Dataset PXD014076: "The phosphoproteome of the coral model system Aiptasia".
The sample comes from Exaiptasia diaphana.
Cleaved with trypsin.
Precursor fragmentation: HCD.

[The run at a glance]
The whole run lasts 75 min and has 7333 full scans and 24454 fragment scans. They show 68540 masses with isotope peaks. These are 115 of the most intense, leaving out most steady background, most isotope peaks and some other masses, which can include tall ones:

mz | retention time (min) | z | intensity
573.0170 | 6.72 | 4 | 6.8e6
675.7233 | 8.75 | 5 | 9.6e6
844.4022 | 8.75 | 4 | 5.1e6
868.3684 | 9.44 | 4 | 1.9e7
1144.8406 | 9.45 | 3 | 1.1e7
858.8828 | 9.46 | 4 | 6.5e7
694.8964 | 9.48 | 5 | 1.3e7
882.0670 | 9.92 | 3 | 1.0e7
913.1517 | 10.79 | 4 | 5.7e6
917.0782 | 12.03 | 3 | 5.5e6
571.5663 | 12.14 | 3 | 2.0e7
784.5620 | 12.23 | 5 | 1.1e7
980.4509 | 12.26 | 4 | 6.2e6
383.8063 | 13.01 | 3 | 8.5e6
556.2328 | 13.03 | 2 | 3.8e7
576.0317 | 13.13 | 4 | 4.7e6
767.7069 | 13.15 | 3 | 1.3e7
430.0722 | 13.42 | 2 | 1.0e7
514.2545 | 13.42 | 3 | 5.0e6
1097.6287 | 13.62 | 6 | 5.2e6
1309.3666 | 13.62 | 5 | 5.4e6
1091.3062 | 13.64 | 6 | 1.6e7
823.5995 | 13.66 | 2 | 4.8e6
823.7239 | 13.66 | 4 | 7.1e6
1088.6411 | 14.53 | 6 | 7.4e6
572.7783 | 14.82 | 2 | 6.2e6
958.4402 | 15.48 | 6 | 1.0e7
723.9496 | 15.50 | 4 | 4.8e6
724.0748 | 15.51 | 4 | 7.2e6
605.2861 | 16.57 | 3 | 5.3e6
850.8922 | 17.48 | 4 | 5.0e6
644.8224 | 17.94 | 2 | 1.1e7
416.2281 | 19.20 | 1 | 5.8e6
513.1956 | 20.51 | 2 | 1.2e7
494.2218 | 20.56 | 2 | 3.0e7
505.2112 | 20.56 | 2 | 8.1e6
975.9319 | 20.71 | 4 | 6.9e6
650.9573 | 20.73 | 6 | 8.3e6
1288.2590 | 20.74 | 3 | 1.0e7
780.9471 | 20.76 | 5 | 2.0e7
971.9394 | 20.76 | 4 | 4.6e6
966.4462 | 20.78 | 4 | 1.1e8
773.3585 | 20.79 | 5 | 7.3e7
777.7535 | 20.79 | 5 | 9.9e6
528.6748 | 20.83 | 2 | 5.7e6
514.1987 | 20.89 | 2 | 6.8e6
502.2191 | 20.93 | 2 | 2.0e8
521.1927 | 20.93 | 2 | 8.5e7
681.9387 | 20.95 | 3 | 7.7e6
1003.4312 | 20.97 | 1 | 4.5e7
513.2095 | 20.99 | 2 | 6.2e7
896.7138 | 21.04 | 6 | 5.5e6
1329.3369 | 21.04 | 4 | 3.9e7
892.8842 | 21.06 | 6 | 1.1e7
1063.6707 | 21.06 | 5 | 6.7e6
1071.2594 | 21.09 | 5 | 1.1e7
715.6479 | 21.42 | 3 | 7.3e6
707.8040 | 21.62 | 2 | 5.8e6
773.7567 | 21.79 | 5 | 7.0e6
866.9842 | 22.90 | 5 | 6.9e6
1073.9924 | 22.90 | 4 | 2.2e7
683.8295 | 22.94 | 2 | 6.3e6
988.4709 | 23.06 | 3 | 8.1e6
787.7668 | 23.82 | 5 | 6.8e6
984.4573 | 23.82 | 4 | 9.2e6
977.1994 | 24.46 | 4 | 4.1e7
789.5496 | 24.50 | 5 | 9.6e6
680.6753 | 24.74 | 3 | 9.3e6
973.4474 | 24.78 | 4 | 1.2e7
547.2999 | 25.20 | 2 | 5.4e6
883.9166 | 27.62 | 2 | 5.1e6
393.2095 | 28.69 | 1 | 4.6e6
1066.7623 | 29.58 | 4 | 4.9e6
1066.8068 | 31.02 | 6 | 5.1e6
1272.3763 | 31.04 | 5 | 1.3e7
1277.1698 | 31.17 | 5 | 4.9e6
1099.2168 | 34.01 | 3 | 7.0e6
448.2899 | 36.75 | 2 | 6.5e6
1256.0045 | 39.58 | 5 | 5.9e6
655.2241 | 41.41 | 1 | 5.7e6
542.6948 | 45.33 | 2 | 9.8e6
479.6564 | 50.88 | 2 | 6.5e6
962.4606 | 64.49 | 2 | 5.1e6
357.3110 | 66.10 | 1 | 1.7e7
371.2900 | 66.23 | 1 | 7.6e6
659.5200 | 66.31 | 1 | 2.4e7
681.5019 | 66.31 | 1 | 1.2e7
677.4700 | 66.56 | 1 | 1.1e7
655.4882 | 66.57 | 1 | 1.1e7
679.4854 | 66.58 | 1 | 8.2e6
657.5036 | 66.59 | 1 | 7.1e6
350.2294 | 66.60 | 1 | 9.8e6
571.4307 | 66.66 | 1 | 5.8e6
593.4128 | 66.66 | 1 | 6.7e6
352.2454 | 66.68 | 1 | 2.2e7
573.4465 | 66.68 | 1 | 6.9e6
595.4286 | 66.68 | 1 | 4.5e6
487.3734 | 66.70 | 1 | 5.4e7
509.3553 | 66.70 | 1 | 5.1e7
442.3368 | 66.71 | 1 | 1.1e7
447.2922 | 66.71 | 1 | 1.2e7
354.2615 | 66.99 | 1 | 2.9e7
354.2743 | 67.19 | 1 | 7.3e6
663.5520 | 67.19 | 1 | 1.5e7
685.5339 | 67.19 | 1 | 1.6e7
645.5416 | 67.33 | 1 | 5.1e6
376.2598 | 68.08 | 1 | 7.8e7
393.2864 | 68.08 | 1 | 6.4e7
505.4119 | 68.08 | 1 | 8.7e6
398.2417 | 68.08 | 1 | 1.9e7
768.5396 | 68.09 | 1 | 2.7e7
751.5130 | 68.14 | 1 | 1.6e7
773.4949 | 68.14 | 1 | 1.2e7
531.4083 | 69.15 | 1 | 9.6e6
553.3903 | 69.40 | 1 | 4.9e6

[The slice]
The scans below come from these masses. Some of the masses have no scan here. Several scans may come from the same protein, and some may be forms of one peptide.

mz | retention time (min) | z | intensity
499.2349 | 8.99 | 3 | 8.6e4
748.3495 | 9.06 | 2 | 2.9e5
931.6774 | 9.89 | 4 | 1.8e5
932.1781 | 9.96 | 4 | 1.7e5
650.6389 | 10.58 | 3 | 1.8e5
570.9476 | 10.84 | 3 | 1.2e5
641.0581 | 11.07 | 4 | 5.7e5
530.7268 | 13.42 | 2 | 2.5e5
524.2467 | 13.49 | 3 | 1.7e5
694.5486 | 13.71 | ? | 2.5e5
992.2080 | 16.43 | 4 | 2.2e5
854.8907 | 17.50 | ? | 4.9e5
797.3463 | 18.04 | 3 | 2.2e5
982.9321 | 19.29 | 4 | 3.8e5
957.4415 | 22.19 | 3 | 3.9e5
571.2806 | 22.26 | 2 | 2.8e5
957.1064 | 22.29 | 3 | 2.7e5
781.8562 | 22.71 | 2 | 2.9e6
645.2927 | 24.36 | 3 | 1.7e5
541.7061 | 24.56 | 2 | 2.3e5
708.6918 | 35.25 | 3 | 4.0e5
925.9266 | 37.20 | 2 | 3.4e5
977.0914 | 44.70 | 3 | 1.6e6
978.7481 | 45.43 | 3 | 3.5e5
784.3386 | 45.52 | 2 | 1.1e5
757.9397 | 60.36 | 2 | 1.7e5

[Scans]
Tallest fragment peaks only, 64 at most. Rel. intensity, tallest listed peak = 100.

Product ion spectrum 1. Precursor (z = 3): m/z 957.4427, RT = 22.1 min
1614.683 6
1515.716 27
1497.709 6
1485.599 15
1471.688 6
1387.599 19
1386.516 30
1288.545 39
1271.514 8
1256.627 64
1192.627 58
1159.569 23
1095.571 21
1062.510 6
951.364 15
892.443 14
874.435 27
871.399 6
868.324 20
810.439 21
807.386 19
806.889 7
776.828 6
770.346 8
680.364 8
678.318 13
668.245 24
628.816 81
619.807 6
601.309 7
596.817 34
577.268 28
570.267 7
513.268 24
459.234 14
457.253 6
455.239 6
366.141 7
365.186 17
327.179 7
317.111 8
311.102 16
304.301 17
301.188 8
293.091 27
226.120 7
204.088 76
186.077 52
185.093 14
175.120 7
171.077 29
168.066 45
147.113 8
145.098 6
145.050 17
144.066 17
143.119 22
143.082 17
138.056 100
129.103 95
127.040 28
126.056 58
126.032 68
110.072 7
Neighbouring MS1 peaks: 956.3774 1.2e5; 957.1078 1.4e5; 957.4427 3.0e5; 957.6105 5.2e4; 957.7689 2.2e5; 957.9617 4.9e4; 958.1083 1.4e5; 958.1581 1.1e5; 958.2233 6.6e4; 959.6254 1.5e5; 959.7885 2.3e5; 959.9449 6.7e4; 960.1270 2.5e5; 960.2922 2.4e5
Candidate peptides:
1. RTS[Phospho]QDAETTSNDVKPPSTPVTPDM[Oxidation]AK isolated at M+1 (likely)
2. RT[Phospho]SQDAETTSNDVKPPSTPVTPDM[Oxidation]AK isolated at M+1 (long shot)
These differ only in where the modification sits.
Protein: Serrate RNA effector molecule homolog (A0A913WYQ2)
Peak annotations for the leading candidate:
ion	m/z
y1-18	129.103
y1	147.113
y3-64	301.188
internal-SND	317.111
b3-98	327.179
y3	365.186
b4-98	455.239
y5-64	513.268
b5-98	570.267
y5	577.268
y12-64^2	596.817
y12-18^2	619.807
y12^2	628.816
b5	668.245
y6	678.318
b7-98	770.346
b15-98^2	806.889
b15-98^2 M+1	807.386
y8-64	810.439
b7	868.324
b8-98	871.399
y8	874.435
b8-18	951.364
y10	1062.510
y11-64	1095.571
y11	1159.569
y12-64	1192.627
y12	1256.627
b11	1271.514
b12-98	1288.545
b12	1386.516
b13-98	1387.599
b13	1485.599
b14-98	1515.716

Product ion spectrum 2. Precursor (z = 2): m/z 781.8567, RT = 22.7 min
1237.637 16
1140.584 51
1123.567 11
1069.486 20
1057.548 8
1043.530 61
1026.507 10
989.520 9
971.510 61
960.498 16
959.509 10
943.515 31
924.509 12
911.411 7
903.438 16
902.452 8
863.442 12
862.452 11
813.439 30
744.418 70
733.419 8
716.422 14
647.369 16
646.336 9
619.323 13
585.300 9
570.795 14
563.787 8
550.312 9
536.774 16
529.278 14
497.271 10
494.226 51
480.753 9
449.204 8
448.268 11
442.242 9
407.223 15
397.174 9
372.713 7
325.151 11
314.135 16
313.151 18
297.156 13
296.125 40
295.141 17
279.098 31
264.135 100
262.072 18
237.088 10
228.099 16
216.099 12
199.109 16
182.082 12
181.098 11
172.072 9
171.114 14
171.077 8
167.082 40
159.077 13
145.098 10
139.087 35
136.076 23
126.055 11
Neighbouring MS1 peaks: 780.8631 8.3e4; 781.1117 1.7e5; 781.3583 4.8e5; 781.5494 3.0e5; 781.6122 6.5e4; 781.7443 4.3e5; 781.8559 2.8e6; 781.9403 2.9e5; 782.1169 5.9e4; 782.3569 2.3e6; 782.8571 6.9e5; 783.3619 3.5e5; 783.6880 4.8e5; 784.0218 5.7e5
Candidate peptides:
1. SAS[Phospho]PPPRPAQPTNY (very likely)
2. S[Phospho]ASPPPRPAQPTNY (long shot)
These differ only in where the modification sits.
Protein: Tight junction protein ZO-1-like (A0A913X555)
Peak annotations for the leading candidate:
ion	m/z
Y immonium	136.076
b2	159.077
y1	182.082
b3-98	228.099
y2-17	279.098
internal-PTN-18	295.141
y2	296.125
internal-PAQ	297.156
internal-PTN	313.151
b4-98	325.151
y3	397.174
internal-PPPR	448.268
y4	494.226
internal-PRPAQ	550.312
y10^2	570.795
y11^2	619.323
internal-PPRPAQ	647.369
b10-98	971.510
y9-17	1026.507
y9	1043.530
b10	1069.486
y10-17	1123.567
y10	1140.584
y11	1237.637

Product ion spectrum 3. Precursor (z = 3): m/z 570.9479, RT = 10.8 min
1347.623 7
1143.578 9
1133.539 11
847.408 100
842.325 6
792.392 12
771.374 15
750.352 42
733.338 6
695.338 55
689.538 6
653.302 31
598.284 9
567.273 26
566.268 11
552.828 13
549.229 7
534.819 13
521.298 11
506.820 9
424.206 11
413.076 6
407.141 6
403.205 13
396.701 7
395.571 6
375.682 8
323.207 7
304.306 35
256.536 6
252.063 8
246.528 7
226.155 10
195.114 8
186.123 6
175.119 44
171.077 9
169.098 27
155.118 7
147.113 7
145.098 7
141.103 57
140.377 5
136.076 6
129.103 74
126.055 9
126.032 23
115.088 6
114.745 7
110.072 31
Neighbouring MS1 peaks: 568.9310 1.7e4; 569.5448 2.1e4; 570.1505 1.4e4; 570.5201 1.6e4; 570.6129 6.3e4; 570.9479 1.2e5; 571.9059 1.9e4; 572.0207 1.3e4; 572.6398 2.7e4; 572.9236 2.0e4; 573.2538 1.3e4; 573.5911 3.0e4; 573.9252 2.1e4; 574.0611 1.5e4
Candidate peptides:
1. APPPKQEDPPSYGGNR isolated at M+1 (near certain)
Protein: Calponin-homology (CH) domain-containing protein (A0A913WSB9)
Peak annotations:
ion	m/z
Y immonium	136.076
a2	141.103
b2	169.098
y1	175.119
internal-PP	195.114
internal-PK	226.155
internal-PPK	323.207
y7^2	375.682
y4	403.205
y8^2	424.206
y5	566.268
y5 M+1	567.273
internal-PKQED	598.284
y6	653.302
internal-PPKQED	695.338
y7-17	733.338
y7	750.352
y14^2	771.374
y8	847.408
y12	1347.623

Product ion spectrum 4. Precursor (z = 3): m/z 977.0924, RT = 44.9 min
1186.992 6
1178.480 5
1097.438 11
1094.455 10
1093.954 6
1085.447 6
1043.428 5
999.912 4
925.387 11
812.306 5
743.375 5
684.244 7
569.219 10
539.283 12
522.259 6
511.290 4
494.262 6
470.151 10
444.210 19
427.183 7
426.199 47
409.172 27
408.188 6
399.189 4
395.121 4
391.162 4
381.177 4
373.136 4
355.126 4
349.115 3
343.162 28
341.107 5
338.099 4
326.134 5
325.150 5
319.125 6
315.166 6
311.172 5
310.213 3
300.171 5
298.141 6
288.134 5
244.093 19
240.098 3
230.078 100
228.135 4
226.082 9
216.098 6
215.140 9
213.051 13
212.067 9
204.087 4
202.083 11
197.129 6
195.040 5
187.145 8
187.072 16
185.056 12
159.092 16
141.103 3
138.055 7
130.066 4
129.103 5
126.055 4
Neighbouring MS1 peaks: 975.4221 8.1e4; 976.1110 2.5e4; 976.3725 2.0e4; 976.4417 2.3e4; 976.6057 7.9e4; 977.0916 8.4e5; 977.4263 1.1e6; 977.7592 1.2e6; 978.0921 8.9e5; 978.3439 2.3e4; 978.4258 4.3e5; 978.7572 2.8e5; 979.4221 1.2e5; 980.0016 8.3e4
Candidate peptides:
1. DNLTLWTSGQQEDESKGDIQDVENEG and a sodium ion in place of a proton (+21.982 Da), position not fixed by the fragments (very likely)
Protein: 14-3-3 domain-containing protein (A0A913Y920)
Peak annotations:
ion	m/z
W immonium	159.092
y2-18	187.072
internal-LT-28	187.145
internal-LT-18	197.129
a2	202.083
b2-18	212.067
b2-17	213.051
internal-LT	215.140
internal-QD-28	216.098
internal-NL	228.135
b2	230.078
internal-QD	244.093
internal-WT	288.134
internal-LW	300.171
a3	315.166
y3	319.125
b3-18	325.150
b3-17	326.134
b3	343.162
internal-QED-18	355.126
internal-QED	373.136
internal-E[Cation:Na]NE	395.121
b4-18	426.199
b4-17	427.183
b4	444.210
y4	470.151
b5-18	539.283
y5	569.219
y6	684.244
b6	743.375
y7	812.306
y8	925.387
y18^2	999.912
y19^2	1043.428
y20-17^2	1085.447
y20^2	1093.954
y20^2 M+1	1094.455
y10	1097.438
y21-17^2	1178.480
y21^2	1186.992

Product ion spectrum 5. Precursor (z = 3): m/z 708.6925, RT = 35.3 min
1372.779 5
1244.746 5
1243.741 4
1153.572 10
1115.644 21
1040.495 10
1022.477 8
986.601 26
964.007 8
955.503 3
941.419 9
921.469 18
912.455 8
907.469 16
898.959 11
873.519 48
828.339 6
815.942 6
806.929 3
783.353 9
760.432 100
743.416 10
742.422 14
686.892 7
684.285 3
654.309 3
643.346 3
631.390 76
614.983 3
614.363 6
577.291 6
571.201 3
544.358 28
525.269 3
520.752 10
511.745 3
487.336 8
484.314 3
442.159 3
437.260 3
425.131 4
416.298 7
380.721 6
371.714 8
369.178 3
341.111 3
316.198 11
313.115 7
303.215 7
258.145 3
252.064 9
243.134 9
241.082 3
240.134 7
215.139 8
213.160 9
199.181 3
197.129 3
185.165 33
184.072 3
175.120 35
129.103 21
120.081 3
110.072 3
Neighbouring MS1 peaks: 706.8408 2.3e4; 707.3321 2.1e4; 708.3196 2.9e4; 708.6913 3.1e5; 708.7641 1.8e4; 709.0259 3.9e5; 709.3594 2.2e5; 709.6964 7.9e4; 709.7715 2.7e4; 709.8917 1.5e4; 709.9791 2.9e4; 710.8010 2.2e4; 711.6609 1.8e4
Candidate peptides:
1. VLS[Phospho]NEEEKELIESGALKR (near certain)
Protein: Uncharacterized protein (A0A913XXM1)
Peak annotations:
ion	m/z
y1	175.120
a2	185.165
b2	213.160
internal-EL-28	215.139
internal-EK-18	240.134
internal-EL	243.134
internal-EK	258.145
y2	303.215
y6^2	316.198
y7-18^2	371.714
y7^2	380.721
y3	416.298
y8^2	437.260
internal-KELI	484.314
y4	487.336
b9-98^2	520.752
b5-98	525.269
y5	544.358
b10-98^2	577.291
y6-17	614.363
y6	631.390
b6-98	654.309
y12^2	686.892
y7-18	742.422
y7	760.432
b7-98	783.353
y14-18^2	806.929
y14^2	815.942
y8	873.519
y16-98^2	907.469
y17-98^2	964.007
y9	986.601
b9-98	1040.495
y10	1115.644
b10-98	1153.572
y11	1243.741
y11 M+1	1244.746
y12	1372.779

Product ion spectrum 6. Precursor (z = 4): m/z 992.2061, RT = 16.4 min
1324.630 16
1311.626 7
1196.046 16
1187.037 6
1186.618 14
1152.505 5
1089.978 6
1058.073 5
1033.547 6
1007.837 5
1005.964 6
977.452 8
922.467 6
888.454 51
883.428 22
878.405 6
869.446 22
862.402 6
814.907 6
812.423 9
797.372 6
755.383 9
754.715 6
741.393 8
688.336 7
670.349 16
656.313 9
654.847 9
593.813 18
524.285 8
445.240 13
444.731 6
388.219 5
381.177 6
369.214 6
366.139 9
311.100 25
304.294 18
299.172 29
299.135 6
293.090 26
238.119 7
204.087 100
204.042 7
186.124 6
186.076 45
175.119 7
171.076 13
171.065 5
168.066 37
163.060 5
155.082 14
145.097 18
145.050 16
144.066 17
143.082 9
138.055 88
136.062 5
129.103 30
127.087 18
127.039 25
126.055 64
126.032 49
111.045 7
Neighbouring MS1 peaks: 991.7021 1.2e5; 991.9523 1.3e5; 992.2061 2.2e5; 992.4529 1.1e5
Candidate peptides: unidentified

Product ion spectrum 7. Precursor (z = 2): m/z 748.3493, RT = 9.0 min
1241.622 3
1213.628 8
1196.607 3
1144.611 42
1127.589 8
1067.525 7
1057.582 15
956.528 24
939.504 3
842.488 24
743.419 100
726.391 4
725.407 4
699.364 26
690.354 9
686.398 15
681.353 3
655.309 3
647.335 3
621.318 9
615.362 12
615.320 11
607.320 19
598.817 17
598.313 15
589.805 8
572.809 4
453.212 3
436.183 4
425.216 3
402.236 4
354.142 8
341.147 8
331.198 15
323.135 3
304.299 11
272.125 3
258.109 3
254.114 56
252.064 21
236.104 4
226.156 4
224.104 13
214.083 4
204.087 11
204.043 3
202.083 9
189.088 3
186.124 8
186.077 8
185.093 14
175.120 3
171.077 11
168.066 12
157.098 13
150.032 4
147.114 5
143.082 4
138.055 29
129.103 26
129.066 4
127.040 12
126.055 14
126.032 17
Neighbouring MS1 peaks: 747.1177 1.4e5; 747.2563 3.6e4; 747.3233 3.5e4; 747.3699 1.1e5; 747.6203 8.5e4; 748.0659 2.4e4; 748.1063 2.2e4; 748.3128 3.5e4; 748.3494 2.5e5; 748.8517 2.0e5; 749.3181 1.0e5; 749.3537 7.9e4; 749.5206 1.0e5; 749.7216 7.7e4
Candidate peptides:
1. SPS[Phospho]STNVGAGRAPSK (near certain)
Protein: Protein transport protein Sec61 subunit beta (A0A913WXU1)
Peak annotations:
ion	m/z
internal-GA	129.066
y1-18	129.103
y1	147.114
a2	157.098
internal-ST-18	171.077
b2	185.093
internal-ST	189.088
b3-98	254.114
y3	331.198
b4-98	341.147
y4	402.236
y12^2	572.809
y13-98^2	607.320
y6	615.362
b7-98	655.309
y7	686.398
parent-98^2	699.364
y8-18	725.407
y8-17	726.391
y8	743.419
y9	842.488
y10-17	939.504
y10	956.528
y11	1057.582
b12-98	1067.525
y12-17	1127.589
y12	1144.611
y13-98	1213.628

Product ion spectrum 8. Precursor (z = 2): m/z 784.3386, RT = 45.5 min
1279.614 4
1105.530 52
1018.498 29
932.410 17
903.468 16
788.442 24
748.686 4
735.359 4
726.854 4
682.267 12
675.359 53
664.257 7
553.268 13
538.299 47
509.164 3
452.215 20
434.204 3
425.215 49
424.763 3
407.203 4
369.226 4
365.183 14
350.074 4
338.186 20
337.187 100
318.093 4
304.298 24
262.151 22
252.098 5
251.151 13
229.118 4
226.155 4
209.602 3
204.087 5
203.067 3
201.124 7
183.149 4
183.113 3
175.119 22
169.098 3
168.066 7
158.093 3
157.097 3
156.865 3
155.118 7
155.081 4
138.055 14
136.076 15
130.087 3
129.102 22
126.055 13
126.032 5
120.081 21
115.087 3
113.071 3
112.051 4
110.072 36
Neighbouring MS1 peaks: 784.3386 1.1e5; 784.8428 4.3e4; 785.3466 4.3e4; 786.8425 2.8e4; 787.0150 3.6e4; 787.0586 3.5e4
Candidate peptides:
1. [Gln->pyro-Glu]-QAS[Phospho]LSDDIHLYSR (very likely)
Protein: Uncharacterized protein (A0A913XAP5)
Peak annotations:
ion	m/z
H immonium	110.072
Y immonium	136.076
a2	155.081
y1-17	158.093
y1	175.119
internal-LS-18	183.113
internal-LS	201.124
internal-SD	203.067
internal-DI	229.118
internal-IH	251.151
b3-98	252.098
y2	262.151
internal-SDD	318.093
b3	350.074
b4-98	365.183
y3-18	407.203
y3	425.215
b5-98	452.215
y4	538.299
y9^2	553.268
y5	675.359
b7-98	682.267
parent-98^2	735.359
y6	788.442
y7	903.468
b9-98	932.410
y8	1018.498
y9	1105.530

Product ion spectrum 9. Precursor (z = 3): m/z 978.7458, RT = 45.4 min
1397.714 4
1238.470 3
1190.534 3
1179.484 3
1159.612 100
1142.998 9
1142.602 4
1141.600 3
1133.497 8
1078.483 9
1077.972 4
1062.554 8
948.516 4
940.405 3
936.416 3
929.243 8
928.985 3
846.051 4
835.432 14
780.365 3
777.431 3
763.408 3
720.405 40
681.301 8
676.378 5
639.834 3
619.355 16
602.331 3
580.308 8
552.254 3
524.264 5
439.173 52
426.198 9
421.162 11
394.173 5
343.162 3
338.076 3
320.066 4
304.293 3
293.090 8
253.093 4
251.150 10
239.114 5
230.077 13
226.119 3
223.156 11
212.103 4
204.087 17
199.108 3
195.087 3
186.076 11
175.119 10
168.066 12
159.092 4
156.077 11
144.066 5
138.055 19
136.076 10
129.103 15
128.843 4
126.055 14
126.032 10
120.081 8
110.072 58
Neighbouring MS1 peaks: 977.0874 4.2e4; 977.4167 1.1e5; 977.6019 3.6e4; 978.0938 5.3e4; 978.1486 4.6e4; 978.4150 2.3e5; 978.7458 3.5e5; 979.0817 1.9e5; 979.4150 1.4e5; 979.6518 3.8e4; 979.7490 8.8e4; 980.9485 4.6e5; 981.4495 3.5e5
Candidate peptides:
1. WDHIEVS[Phospho]DDEDDTHPNIDTPSLFR isolated at M+1 (near certain)
Protein: Hsp90 chaperone protein kinase-targeting subunit (A0A913YF71)
Peak annotations:
ion	m/z
H immonium	110.072
F immonium	120.081
W immonium	159.092
y1	175.119
internal-TP	199.108
internal-PN	212.103
internal-HI-28	223.156
internal-TH	239.114
internal-HI	251.150
internal-DH	253.093
internal-NID	343.162
b3-18	421.162
b3	439.173
a4	524.264
b4	552.254
y10^2	580.308
y5-17	602.331
y5	619.355
y11-18^2	639.834
b5	681.301
y6	720.405
b6	780.365
y7	835.432
y16^2	936.416
y8	948.516
y9	1062.554
y19-98^2	1077.972
y19-98^2 M+1	1078.483
y10-18	1141.600
y10-18 M+1	1142.602
y10	1159.612
y12	1397.714

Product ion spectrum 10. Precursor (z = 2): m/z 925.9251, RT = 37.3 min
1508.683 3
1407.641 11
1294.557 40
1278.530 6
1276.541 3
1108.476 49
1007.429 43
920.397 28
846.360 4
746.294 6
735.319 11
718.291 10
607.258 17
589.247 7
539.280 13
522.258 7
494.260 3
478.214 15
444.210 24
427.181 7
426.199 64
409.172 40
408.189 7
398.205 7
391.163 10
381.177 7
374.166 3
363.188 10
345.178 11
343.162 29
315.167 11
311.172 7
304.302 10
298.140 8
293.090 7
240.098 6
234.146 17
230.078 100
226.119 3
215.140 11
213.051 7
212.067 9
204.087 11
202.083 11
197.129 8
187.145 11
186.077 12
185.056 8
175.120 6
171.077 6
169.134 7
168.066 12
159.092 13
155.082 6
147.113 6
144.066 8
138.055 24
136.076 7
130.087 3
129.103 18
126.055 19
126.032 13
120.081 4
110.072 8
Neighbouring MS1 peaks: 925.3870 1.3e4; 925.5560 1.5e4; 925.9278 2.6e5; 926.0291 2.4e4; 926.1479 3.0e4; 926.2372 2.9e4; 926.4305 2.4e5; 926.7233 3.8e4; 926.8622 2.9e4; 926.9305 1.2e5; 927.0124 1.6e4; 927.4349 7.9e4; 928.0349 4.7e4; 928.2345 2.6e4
Compared with scan 4, the neutral mass is about 1078.42 Da lighter. The peaks in common include that scan's b2, b3 and b4.
Candidate peptides:
1. DNLTLWTSGQQEDESK (near certain)
Protein: 14-3-3 domain-containing protein (A0A913Y920)
Peak annotations:
ion	m/z
y1-18	129.103
y1-17	130.087
y1	147.113
W immonium	159.092
internal-LT-28	187.145
internal-LT-18	197.129
a2	202.083
b2-18	212.067
b2-17	213.051
internal-LT	215.140
b2	230.078
y2	234.146
a3	315.167
b3	343.162
y3-18	345.178
y3	363.188
internal-TSGQ	374.166
b4-18	426.199
b4-17	427.181
b4	444.210
y4	478.214
b5-18	539.280
y5-18	589.247
y5	607.258
y6-17	718.291
y6	735.319
y8	920.397
y9	1007.429
y10	1108.476
y11-18	1276.541
y11	1294.557
y12	1407.641
y13	1508.683

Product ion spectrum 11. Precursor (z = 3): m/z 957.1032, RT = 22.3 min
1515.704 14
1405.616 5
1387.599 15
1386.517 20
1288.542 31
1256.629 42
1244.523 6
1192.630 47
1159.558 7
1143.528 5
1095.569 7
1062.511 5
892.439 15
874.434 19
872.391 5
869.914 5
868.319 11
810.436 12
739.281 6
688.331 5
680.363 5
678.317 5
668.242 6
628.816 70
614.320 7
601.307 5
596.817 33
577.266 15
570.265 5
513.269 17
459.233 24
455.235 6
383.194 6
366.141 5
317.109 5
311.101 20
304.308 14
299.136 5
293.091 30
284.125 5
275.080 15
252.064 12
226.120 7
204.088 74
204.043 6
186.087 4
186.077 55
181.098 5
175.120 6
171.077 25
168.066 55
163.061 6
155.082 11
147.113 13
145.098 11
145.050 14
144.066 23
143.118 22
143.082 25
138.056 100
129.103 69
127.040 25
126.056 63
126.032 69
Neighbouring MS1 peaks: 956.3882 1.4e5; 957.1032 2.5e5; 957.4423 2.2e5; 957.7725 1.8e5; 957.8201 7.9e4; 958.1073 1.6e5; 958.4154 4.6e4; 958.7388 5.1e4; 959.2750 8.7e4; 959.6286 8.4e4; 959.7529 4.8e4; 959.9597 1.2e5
Candidate peptides:
1. RTS[Phospho]QDAETTSNDVKPPSTPVTPDM[Oxidation]AK (likely)
2. RT[Phospho]SQDAETTSNDVKPPSTPVTPDM[Oxidation]AK (long shot)
These differ only in where the modification sits.
Protein: Serrate RNA effector molecule homolog (A0A913WYQ2)
Peak annotations for the leading candidate:
ion	m/z
y1-18	129.103
y1	147.113
internal-SND	317.109
internal-PPST	383.194
b4-98	455.235
y5-64	513.269
b5-98	570.265
y5	577.266
y12-64^2	596.817
y6-64	614.320
y12^2	628.816
b5	668.242
y6	678.317
b6	739.281
y8-64	810.436
b7	868.319
y8	874.434
y10	1062.511
y11-64	1095.569
y11	1159.558
y12-64	1192.630
y12	1256.629
b12-98	1288.542
b12	1386.517
b13-98	1387.599
b14-98	1515.704

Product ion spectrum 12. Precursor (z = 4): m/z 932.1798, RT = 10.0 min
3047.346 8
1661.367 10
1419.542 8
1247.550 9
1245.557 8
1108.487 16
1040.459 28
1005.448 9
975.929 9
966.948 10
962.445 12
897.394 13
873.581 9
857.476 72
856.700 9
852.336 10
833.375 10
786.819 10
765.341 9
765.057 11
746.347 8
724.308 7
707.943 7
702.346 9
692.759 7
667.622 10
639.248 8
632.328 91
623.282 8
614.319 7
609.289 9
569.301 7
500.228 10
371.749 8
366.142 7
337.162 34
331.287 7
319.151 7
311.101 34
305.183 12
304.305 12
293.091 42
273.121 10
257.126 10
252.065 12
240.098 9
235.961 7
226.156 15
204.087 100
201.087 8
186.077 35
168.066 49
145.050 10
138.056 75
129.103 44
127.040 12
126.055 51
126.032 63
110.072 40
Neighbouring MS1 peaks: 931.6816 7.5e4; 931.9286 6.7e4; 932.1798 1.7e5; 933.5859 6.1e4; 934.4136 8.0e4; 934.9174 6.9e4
Candidate peptides:
1. AQHYHQQSQHYQQQSAEQSGQQEEPKPTEGTK isolated at M+3 (likely)
Protein: Serrate RNA effector molecule homolog (A0A913WYQ2), if the peptide is right
Peak annotations:
ion	m/z
H immonium	110.072
y1-18	129.103
internal-QSG	273.121
y3	305.183
b5^2	319.151
b3	337.162
b4	500.228
y6-18	614.319
b10^2	623.282
y6	632.328
b6	765.341
y8	857.476
b16^2	975.929
b17^2	1040.459
b9	1108.487
b10	1245.557

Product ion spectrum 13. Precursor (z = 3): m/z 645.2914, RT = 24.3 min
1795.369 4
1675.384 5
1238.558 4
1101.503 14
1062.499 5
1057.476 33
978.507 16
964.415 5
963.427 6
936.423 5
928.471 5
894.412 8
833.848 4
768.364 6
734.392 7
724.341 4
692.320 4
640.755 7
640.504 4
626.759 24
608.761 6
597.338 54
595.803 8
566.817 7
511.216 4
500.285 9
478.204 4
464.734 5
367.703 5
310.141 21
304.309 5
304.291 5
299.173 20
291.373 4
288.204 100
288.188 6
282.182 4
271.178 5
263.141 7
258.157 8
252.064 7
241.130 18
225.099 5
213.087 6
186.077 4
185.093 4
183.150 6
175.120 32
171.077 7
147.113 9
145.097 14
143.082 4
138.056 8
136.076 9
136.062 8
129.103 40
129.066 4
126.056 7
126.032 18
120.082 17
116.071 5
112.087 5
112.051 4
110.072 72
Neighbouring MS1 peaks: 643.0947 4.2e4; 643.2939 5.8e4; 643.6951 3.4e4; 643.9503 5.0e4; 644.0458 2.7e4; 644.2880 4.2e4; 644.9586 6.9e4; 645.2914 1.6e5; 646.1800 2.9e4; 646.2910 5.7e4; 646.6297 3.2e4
Candidate peptides:
1. TRPTS[Phospho]QDFADHPPDLR isolated at M+1 (toss-up)
2. TRPT[Phospho]SQDFADHPPDLR isolated at M+1 (toss-up)
These differ only in where the modification sits.
Protein: Tight junction protein ZO-1-like (A0A913X555)
Peak annotations for the leading candidate:
ion	m/z
H immonium	110.072
R-17 immonium	112.087
F immonium	120.082
y1	175.120
internal-PD-28	185.093
internal-PD	213.087
b2-17	241.130
b2	258.157
b5-98^2	263.141
y2-17	271.178
y2	288.204
y5^2	299.173
internal-PPD	310.141
y6^2	367.703
y4	500.285
y5	597.338
y6	734.392
b7-98	768.364
b10-98	1101.503
b11-98	1238.558

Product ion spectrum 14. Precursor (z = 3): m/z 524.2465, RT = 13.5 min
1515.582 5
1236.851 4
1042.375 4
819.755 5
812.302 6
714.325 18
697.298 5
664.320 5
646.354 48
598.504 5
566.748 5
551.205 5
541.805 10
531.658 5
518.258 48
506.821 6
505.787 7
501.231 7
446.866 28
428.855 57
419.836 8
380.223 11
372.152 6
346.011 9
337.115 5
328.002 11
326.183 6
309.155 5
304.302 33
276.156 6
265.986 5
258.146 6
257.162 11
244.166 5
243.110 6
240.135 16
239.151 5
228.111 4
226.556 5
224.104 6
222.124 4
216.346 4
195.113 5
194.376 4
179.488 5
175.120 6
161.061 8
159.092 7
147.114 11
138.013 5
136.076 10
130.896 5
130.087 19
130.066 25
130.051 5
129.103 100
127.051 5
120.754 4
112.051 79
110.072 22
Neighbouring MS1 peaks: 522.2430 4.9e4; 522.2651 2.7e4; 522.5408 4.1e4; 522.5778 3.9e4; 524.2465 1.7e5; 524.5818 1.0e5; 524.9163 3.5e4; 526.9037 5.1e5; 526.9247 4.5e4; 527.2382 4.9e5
Candidate peptides:
1. KQS[Phospho]WSDIKNQEK (likely)
2. KQSWS[Phospho]DIKNQEK (long shot)
These differ only in where the modification sits.
Protein: Uncharacterized protein (A0A913YEA8)
Peak annotations for the leading candidate:
ion	m/z
y1-18	129.103
y1-17	130.087
y1	147.114
W immonium	159.092
b2-18	239.151
b2-17	240.135
b2	257.162
y2-18	258.146
y2	276.156
b3-98	326.183
internal-NQE	372.152
y6^2	380.223
y4-17	501.231
y4	518.258
y5	646.354
b6-98	714.325
b6	812.302

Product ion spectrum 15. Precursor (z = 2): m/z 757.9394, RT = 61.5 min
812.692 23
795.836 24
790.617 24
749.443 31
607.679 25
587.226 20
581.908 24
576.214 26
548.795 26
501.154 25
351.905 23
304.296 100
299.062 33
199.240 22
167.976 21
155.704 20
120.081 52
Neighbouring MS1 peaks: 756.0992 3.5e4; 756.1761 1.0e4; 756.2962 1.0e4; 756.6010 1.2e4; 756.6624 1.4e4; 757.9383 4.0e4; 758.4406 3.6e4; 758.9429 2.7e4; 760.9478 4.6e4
Candidate peptides: no peptide assigned

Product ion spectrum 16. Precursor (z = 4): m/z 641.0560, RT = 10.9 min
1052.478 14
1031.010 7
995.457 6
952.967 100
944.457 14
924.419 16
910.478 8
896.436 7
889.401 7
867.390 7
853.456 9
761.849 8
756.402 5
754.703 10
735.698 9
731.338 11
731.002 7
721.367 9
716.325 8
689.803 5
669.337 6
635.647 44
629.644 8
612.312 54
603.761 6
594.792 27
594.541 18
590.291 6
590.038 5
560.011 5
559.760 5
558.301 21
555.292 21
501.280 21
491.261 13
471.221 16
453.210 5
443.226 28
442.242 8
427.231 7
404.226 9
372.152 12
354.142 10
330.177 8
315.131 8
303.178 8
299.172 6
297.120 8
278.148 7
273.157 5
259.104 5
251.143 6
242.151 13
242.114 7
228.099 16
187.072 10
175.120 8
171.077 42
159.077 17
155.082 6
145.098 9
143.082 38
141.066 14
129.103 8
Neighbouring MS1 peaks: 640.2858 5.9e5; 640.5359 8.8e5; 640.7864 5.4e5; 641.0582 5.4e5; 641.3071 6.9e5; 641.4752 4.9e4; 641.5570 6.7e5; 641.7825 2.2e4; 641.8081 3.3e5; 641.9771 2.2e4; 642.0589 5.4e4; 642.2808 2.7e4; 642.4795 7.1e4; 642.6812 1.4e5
Candidate peptides:
1. GEP[Oxidation]GGSGVP[Oxidation]GERGPQGEAGP[Oxidation]KGP[Oxidation]P[Oxidation]GPR (toss-up)
2. GEP[Oxidation]GGSGVP[Oxidation]GERGPQGEAGP[Oxidation]KGPP[Oxidation]GP[Oxidation]R (long shot)
These differ only in where the modification sits.
Protein: Fibrillar collagen NC1 domain-containing protein (A0A913XM70), if the peptide is right
Peak annotations for the leading candidate:
ion	m/z
internal-P[Oxidation]G-28	143.082
internal-GP	155.082
a2	159.077
internal-P[Oxidation]G	171.077
y1	175.120
b2	187.072
internal-P[Oxidation]GG	228.099
internal-AGP[Oxidation]	242.114
internal-P[Oxidation]K	242.151
internal-GGSG	259.104
y5^2	278.148
internal-QGE-18	297.120
internal-GP[Oxidation]K	299.172
internal-QGE	315.131
internal-P[Oxidation]GGSG	372.152
y8^2	427.231
y4	442.242
internal-P[Oxidation]GGSGV	471.221
y10^2	491.261
y5	555.292
y25^4	594.541
y25^4 M+1	594.792
y6	612.312
y19^3	635.647
y23^3	735.698
y24^3	754.703
y8	853.456
y18^2	896.436
y9	910.478
y19-17^2	944.457
y19^2	952.967
b22-17^2	995.457
y21^2	1031.010

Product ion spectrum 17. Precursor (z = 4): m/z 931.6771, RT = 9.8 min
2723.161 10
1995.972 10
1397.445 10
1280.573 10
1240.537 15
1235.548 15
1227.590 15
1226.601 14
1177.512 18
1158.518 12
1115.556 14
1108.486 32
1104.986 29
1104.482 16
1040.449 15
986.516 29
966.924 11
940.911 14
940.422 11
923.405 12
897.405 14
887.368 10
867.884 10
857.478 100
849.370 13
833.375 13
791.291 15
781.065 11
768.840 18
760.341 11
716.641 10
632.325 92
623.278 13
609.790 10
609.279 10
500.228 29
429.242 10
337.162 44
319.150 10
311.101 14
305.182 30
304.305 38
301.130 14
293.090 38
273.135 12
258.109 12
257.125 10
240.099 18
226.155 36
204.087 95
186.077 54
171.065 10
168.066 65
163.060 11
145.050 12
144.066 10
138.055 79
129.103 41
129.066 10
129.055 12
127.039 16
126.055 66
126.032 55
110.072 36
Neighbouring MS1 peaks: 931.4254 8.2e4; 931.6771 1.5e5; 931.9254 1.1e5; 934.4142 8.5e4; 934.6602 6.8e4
Candidate peptides:
1. AQHYHQQSQHYQQQSAEQSGQQEEPKPTEGTK isolated at M+1 (likely)
Protein: Serrate RNA effector molecule homolog (A0A913WYQ2), if the peptide is right
Peak annotations:
ion	m/z
H immonium	110.072
y1-18	129.103
y3	305.182
b5^2	319.150
b3	337.162
y8^2	429.242
b4	500.228
b10^2	623.278
y6	632.325
b12^2	768.840
y8	857.478
b15^2	940.422
b16-18^2	966.924
y9	986.516
b17^2	1040.449
b18^2	1104.482
b18^2 M+1	1104.986
b9	1108.486
y10	1115.556
y11-17	1226.601
b21^2	1240.537

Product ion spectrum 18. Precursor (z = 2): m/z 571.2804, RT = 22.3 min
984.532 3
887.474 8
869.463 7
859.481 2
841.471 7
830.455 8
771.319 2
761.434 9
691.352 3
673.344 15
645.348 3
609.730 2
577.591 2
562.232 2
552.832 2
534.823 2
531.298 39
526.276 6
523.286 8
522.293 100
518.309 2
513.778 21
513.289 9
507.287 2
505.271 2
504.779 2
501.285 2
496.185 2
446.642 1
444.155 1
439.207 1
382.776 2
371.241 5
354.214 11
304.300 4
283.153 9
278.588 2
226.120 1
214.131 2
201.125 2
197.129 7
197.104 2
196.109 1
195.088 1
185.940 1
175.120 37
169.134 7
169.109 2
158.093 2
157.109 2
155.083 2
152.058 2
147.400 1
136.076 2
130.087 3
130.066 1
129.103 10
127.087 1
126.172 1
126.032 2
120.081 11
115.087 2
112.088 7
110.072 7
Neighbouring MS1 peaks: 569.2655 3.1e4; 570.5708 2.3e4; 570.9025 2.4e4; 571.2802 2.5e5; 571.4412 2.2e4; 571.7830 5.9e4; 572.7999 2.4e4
Candidate peptides:
1. RGS[Phospho]GSVFPVR (near certain)
Protein: Sfi1 spindle body domain-containing protein (A0A913YI03)
Peak annotations:
ion	m/z
R-17 immonium	112.088
F immonium	120.081
y1-18	157.109
y1-17	158.093
internal-PV-28	169.134
y1	175.120
b2-17	197.104
internal-PV	197.129
b2	214.131
b3-98	283.153
y3-17	354.214
y3	371.241
y4-17	501.285
y4	518.309
parent-98^2	522.293
b6-98	526.276
b7-98	673.344
y7	761.434
b7	771.319
y8-98	830.455
b9-98	869.463
y9-98	887.474

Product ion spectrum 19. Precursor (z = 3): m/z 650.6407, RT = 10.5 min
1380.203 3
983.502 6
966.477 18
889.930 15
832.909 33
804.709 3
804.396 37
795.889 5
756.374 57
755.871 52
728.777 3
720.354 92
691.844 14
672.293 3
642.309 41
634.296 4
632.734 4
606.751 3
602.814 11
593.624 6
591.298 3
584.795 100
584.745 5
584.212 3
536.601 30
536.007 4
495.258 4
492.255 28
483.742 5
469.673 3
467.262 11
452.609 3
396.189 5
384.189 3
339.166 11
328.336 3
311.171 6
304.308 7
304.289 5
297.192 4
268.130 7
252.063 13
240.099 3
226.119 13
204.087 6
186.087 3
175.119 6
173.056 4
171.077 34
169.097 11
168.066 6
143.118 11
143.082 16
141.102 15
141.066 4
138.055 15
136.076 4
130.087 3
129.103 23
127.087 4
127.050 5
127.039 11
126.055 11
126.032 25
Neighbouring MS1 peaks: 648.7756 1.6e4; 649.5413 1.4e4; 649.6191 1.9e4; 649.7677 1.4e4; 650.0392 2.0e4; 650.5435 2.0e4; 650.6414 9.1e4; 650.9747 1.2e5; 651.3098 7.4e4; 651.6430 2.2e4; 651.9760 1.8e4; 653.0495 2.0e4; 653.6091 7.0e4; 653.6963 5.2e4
Candidate peptides:
1. GDP[Oxidation]GPAGVDGQP[Oxidation]GGP[Oxidation]GTRGPR (likely)
Protein: Fibrillar collagen NC1 domain-containing protein (A0A913Y6A2), if the peptide is right
Peak annotations:
ion	m/z
internal-PA-28	141.102
internal-P[Oxidation]G-28	143.082
internal-PA	169.097
internal-P[Oxidation]G	171.077
b2	173.056
y1	175.119
internal-GQ	186.087
internal-GPA	226.119
internal-P[Oxidation]GP	268.130
internal-P[Oxidation]GPA	339.166
internal-P[Oxidation]GPAG	396.189
y10-17^2	483.742
y10^2	492.255
internal-P[Oxidation]GPAGV	495.258
y12^2	584.795
y13^2	642.309
y14^2	691.844
y15^2	720.354
y16^2	755.871
y16^2 M+1	756.374
y17-17^2	795.889
y17^2	804.396
y18^2	832.909
y10-17	966.477
y10	983.502

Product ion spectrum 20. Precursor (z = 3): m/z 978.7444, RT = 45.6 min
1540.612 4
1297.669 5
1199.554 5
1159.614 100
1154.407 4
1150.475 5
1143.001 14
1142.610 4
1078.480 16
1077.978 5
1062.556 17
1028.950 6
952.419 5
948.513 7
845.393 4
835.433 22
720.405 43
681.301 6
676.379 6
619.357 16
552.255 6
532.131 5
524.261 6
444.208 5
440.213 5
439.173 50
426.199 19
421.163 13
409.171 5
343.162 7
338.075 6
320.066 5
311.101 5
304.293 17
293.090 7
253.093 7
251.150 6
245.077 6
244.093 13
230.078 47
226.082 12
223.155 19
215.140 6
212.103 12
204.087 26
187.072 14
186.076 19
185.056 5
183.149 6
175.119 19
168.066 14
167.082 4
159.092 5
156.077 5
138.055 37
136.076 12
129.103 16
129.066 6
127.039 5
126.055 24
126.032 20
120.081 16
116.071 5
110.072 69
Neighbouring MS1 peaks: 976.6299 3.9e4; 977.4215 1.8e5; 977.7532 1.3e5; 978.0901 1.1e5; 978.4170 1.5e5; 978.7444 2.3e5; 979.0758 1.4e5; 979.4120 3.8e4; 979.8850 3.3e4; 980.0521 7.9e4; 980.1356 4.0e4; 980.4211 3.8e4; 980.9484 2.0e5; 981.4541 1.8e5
Candidate peptides:
1. WDHIEVS[Phospho]DDEDDTHPNIDTPSLFR isolated at M+1 (toss-up)
2. WDHIEVSDDEDDT[Phospho]HPNIDTPSLFR isolated at M+1 (long shot)
These differ only in where the modification sits.
Protein: Hsp90 chaperone protein kinase-targeting subunit (A0A913YF71)
Peak annotations for the leading candidate:
ion	m/z
H immonium	110.072
F immonium	120.081
W immonium	159.092
y1	175.119
internal-PN	212.103
internal-HI-28	223.155
internal-DE	245.077
internal-HI	251.150
internal-DH	253.093
internal-NID	343.162
b3-18	421.163
b3	439.173
internal-PNID	440.213
internal-NIDT	444.208
a4	524.261
b4	552.255
y5	619.357
b5	681.301
y6	720.405
y7	835.433
y8	948.513
y9	1062.556
y19-98^2	1077.978
y19-98^2 M+1	1078.480
y10	1159.614

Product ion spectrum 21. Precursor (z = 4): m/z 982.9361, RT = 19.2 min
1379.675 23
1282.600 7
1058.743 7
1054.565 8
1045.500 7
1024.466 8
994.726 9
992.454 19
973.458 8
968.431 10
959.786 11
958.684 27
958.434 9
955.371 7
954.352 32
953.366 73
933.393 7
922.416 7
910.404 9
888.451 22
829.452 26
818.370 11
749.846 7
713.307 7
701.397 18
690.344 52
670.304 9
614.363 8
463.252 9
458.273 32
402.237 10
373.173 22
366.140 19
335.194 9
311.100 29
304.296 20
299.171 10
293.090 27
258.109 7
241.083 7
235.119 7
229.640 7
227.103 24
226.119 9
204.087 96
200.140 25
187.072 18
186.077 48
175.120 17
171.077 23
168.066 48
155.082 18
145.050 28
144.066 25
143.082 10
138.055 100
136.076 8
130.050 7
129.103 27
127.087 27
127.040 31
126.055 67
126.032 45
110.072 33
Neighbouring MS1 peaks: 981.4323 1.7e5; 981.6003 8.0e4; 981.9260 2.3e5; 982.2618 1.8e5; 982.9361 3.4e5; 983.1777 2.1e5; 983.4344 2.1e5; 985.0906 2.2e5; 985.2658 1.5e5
Candidate peptides:
1. YSTGHEYDPHNDS[Phospho]PTNRSSVSHPPDEEIHVQSTK isolated at M+1 (long shot)
2. YSTGHEYDPHNDSPTNRSS[Phospho]VSHPPDEEIHVQSTK isolated at M+1 (long shot)
3. YSTGHEYDPHNDSPTNRS[Phospho]SVSHPPDEEIHVQSTK isolated at M+1 (long shot)
These differ only in where the modification sits.
Protein: Tight junction protein ZO-1-like (A0A913X555), if the peptide is right
Peak annotations for the leading candidate:
ion	m/z
H immonium	110.072
y1-18	129.103
Y immonium	136.076
y3	335.194
y4	463.252
y12^2	690.344
b8	953.366
y26^3	992.454
y12	1379.675

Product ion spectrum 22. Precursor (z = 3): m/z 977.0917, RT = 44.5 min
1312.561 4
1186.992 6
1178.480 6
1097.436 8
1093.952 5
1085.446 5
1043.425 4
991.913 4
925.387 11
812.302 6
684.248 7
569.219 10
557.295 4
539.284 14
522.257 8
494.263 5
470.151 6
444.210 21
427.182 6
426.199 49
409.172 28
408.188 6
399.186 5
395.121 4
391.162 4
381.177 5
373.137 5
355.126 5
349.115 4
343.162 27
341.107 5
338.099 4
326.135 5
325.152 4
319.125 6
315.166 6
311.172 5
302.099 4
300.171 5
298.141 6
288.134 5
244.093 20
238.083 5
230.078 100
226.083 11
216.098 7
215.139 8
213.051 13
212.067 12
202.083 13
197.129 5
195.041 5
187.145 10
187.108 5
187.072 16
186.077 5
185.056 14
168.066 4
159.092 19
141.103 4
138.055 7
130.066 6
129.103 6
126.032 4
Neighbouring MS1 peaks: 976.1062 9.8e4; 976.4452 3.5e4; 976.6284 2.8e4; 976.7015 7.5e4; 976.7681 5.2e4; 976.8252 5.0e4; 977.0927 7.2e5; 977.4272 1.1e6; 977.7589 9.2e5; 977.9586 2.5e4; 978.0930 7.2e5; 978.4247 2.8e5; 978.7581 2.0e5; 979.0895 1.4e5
The same precursor as scan 4 and at about the same time. Recurring here: that scan's y5, y6, y7, y8, y10, y19^2, y20^2 and y21^2.
Candidate peptides:
1. DNLTLWTSGQQEDESKGDIQDVENEG and a sodium ion in place of a proton (+21.982 Da), position not fixed by the fragments (very likely)
Protein: 14-3-3 domain-containing protein (A0A913Y920)
Peak annotations:
ion	m/z
W immonium	159.092
y2-18	187.072
internal-LT-28	187.145
internal-LT-18	197.129
a2	202.083
b2-18	212.067
b2-17	213.051
internal-LT	215.139
internal-QD-28	216.098
b2	230.078
internal-QD	244.093
internal-WT	288.134
internal-LW	300.171
y3-17	302.099
a3	315.166
y3	319.125
b3-18	325.152
b3-17	326.135
b3	343.162
internal-QED-18	355.126
internal-QED	373.137
internal-E[Cation:Na]NE	395.121
b4-18	426.199
b4-17	427.182
b4	444.210
y4	470.151
b5-18	539.284
b5	557.295
y5	569.219
y6	684.248
y7	812.302
y8	925.387
y19^2	1043.425
y20-17^2	1085.446
y20^2	1093.952
y10	1097.436
y21-17^2	1178.480
y21^2	1186.992
y12	1312.561

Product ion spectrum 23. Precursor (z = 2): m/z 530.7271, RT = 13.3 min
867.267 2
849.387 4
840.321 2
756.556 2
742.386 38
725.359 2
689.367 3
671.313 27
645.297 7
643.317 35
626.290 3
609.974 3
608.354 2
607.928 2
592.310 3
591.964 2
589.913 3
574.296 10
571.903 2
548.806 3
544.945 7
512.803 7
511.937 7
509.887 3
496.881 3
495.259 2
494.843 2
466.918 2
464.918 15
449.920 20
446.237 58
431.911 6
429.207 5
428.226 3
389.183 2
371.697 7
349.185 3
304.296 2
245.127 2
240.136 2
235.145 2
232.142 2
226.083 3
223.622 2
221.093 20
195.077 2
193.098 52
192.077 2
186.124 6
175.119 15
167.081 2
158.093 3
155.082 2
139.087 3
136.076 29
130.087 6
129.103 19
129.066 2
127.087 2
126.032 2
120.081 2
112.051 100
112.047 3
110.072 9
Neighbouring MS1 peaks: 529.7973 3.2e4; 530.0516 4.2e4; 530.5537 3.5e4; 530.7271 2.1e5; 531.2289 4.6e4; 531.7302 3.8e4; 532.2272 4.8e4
Candidate peptides:
1. GYVS[Phospho]QPSSR (near certain)
Protein: TOG domain-containing protein (A0A913WWC4)
Peak annotations:
ion	m/z
Y immonium	136.076
y1-17	158.093
y1	175.119
a2	193.098
b2	221.093
y4^2	223.622
y2-17	245.127
y3	349.185
y7-98^2	371.697
b4-98	389.183
y4-18	428.226
y4-17	429.207
y4	446.237
y5	574.296
y6-98	643.317
y7-98	742.386

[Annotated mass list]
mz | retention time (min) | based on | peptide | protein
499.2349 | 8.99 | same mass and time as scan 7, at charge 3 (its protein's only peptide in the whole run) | SPS[Phospho]STNVGAGRAPSK | Protein transport protein Sec61 subunit beta (A0A913WXU1) (rests on one peptide)
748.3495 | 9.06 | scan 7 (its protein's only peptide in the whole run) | SPS[Phospho]STNVGAGRAPSK | Protein transport protein Sec61 subunit beta (A0A913WXU1) (rests on one peptide)
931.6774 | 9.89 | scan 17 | AQHYHQQSQHYQQQSAEQSGQQEEPKPTEGTK isolated at M+1 (uncertain) | Serrate RNA effector molecule homolog (A0A913WYQ2), if the peptide is right
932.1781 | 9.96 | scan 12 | AQHYHQQSQHYQQQSAEQSGQQEEPKPTEGTK isolated at M+3 (uncertain) | Serrate RNA effector molecule homolog (A0A913WYQ2), if the peptide is right
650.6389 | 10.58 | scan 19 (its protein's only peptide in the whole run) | GDP[Oxidation]GPAGVDGQP[Oxidation]GGP[Oxidation]GTRGPR (uncertain) | Fibrillar collagen NC1 domain-containing protein (A0A913Y6A2), if the peptide is right (rests on one peptide)
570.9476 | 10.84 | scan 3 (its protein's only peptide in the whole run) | APPPKQEDPPSYGGNR isolated at M+1 | Calponin-homology (CH) domain-containing protein (A0A913WSB9) (rests on one peptide)
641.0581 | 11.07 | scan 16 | GEP[Oxidation]GGSGVP[Oxidation]GERGPQGEAGP[Oxidation]KGP[Oxidation]P[Oxidation]GPR (uncertain) | Fibrillar collagen NC1 domain-containing protein (A0A913XM70), if the peptide is right
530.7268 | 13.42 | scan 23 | GYVS[Phospho]QPSSR | TOG domain-containing protein (A0A913WWC4)
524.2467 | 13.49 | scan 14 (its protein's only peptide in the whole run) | KQS[Phospho]WSDIKNQEK (site uncertain) | Uncharacterized protein (A0A913YEA8) (rests on one peptide)
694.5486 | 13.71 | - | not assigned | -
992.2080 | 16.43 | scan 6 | not assigned | -
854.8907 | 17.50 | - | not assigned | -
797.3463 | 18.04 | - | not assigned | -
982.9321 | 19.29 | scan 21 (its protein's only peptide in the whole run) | YSTGHEYDPHNDS[Phospho]PTNRSSVSHPPDEEIHVQSTK isolated at M+1 (only a guess) | Tight junction protein ZO-1-like (A0A913X555), if the peptide is right (rests on one peptide)
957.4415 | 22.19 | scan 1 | RTS[Phospho]QDAETTSNDVKPPSTPVTPDM[Oxidation]AK isolated at M+1 (site uncertain) | Serrate RNA effector molecule homolog (A0A913WYQ2)
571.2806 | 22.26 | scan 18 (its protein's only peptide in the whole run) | RGS[Phospho]GSVFPVR | Sfi1 spindle body domain-containing protein (A0A913YI03) (rests on one peptide)
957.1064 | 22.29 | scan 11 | RTS[Phospho]QDAETTSNDVKPPSTPVTPDM[Oxidation]AK (site uncertain) | Serrate RNA effector molecule homolog (A0A913WYQ2)
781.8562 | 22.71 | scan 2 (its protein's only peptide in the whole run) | SAS[Phospho]PPPRPAQPTNY (site uncertain) | Tight junction protein ZO-1-like (A0A913X555) (rests on one peptide)
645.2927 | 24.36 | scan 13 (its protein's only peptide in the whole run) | TRPTS[Phospho]QDFADHPPDLR isolated at M+1 (site uncertain) | Tight junction protein ZO-1-like (A0A913X555) (rests on one peptide)
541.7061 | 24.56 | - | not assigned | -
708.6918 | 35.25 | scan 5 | VLS[Phospho]NEEEKELIESGALKR | Uncharacterized protein (A0A913XXM1)
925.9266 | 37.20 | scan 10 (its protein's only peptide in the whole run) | DNLTLWTSGQQEDESK | 14-3-3 domain-containing protein (A0A913Y920) (rests on one peptide)
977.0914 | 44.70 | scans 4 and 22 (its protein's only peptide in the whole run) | DNLTLWTSGQQEDESKGDIQDVENEG with a sodium ion in place of a proton (+21.982 Da); the site is not settled | 14-3-3 domain-containing protein (A0A913Y920) (rests on one peptide)
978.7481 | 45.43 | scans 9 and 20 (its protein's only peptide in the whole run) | WDHIEVS[Phospho]DDEDDTHPNIDTPSLFR isolated at M+1 | Hsp90 chaperone protein kinase-targeting subunit (A0A913YF71) (rests on one peptide)
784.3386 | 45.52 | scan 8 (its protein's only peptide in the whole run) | [Gln->pyro-Glu]-QAS[Phospho]LSDDIHLYSR | Uncharacterized protein (A0A913XAP5) (rests on one peptide)
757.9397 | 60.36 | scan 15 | not assigned | -

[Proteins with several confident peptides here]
- Scans 2 and 13: 2 peptides of Tight junction protein ZO-1-like (A0A913X555). These scans cover residues 1256-1271 and 1506-1519 of its 1708 residues. Scan 21 may belong here too.
- Scans 4, 10 and 22: 2 peptides of 14-3-3 domain-containing protein (A0A913Y920). These scans cover residues 231-256 of its 256 residues.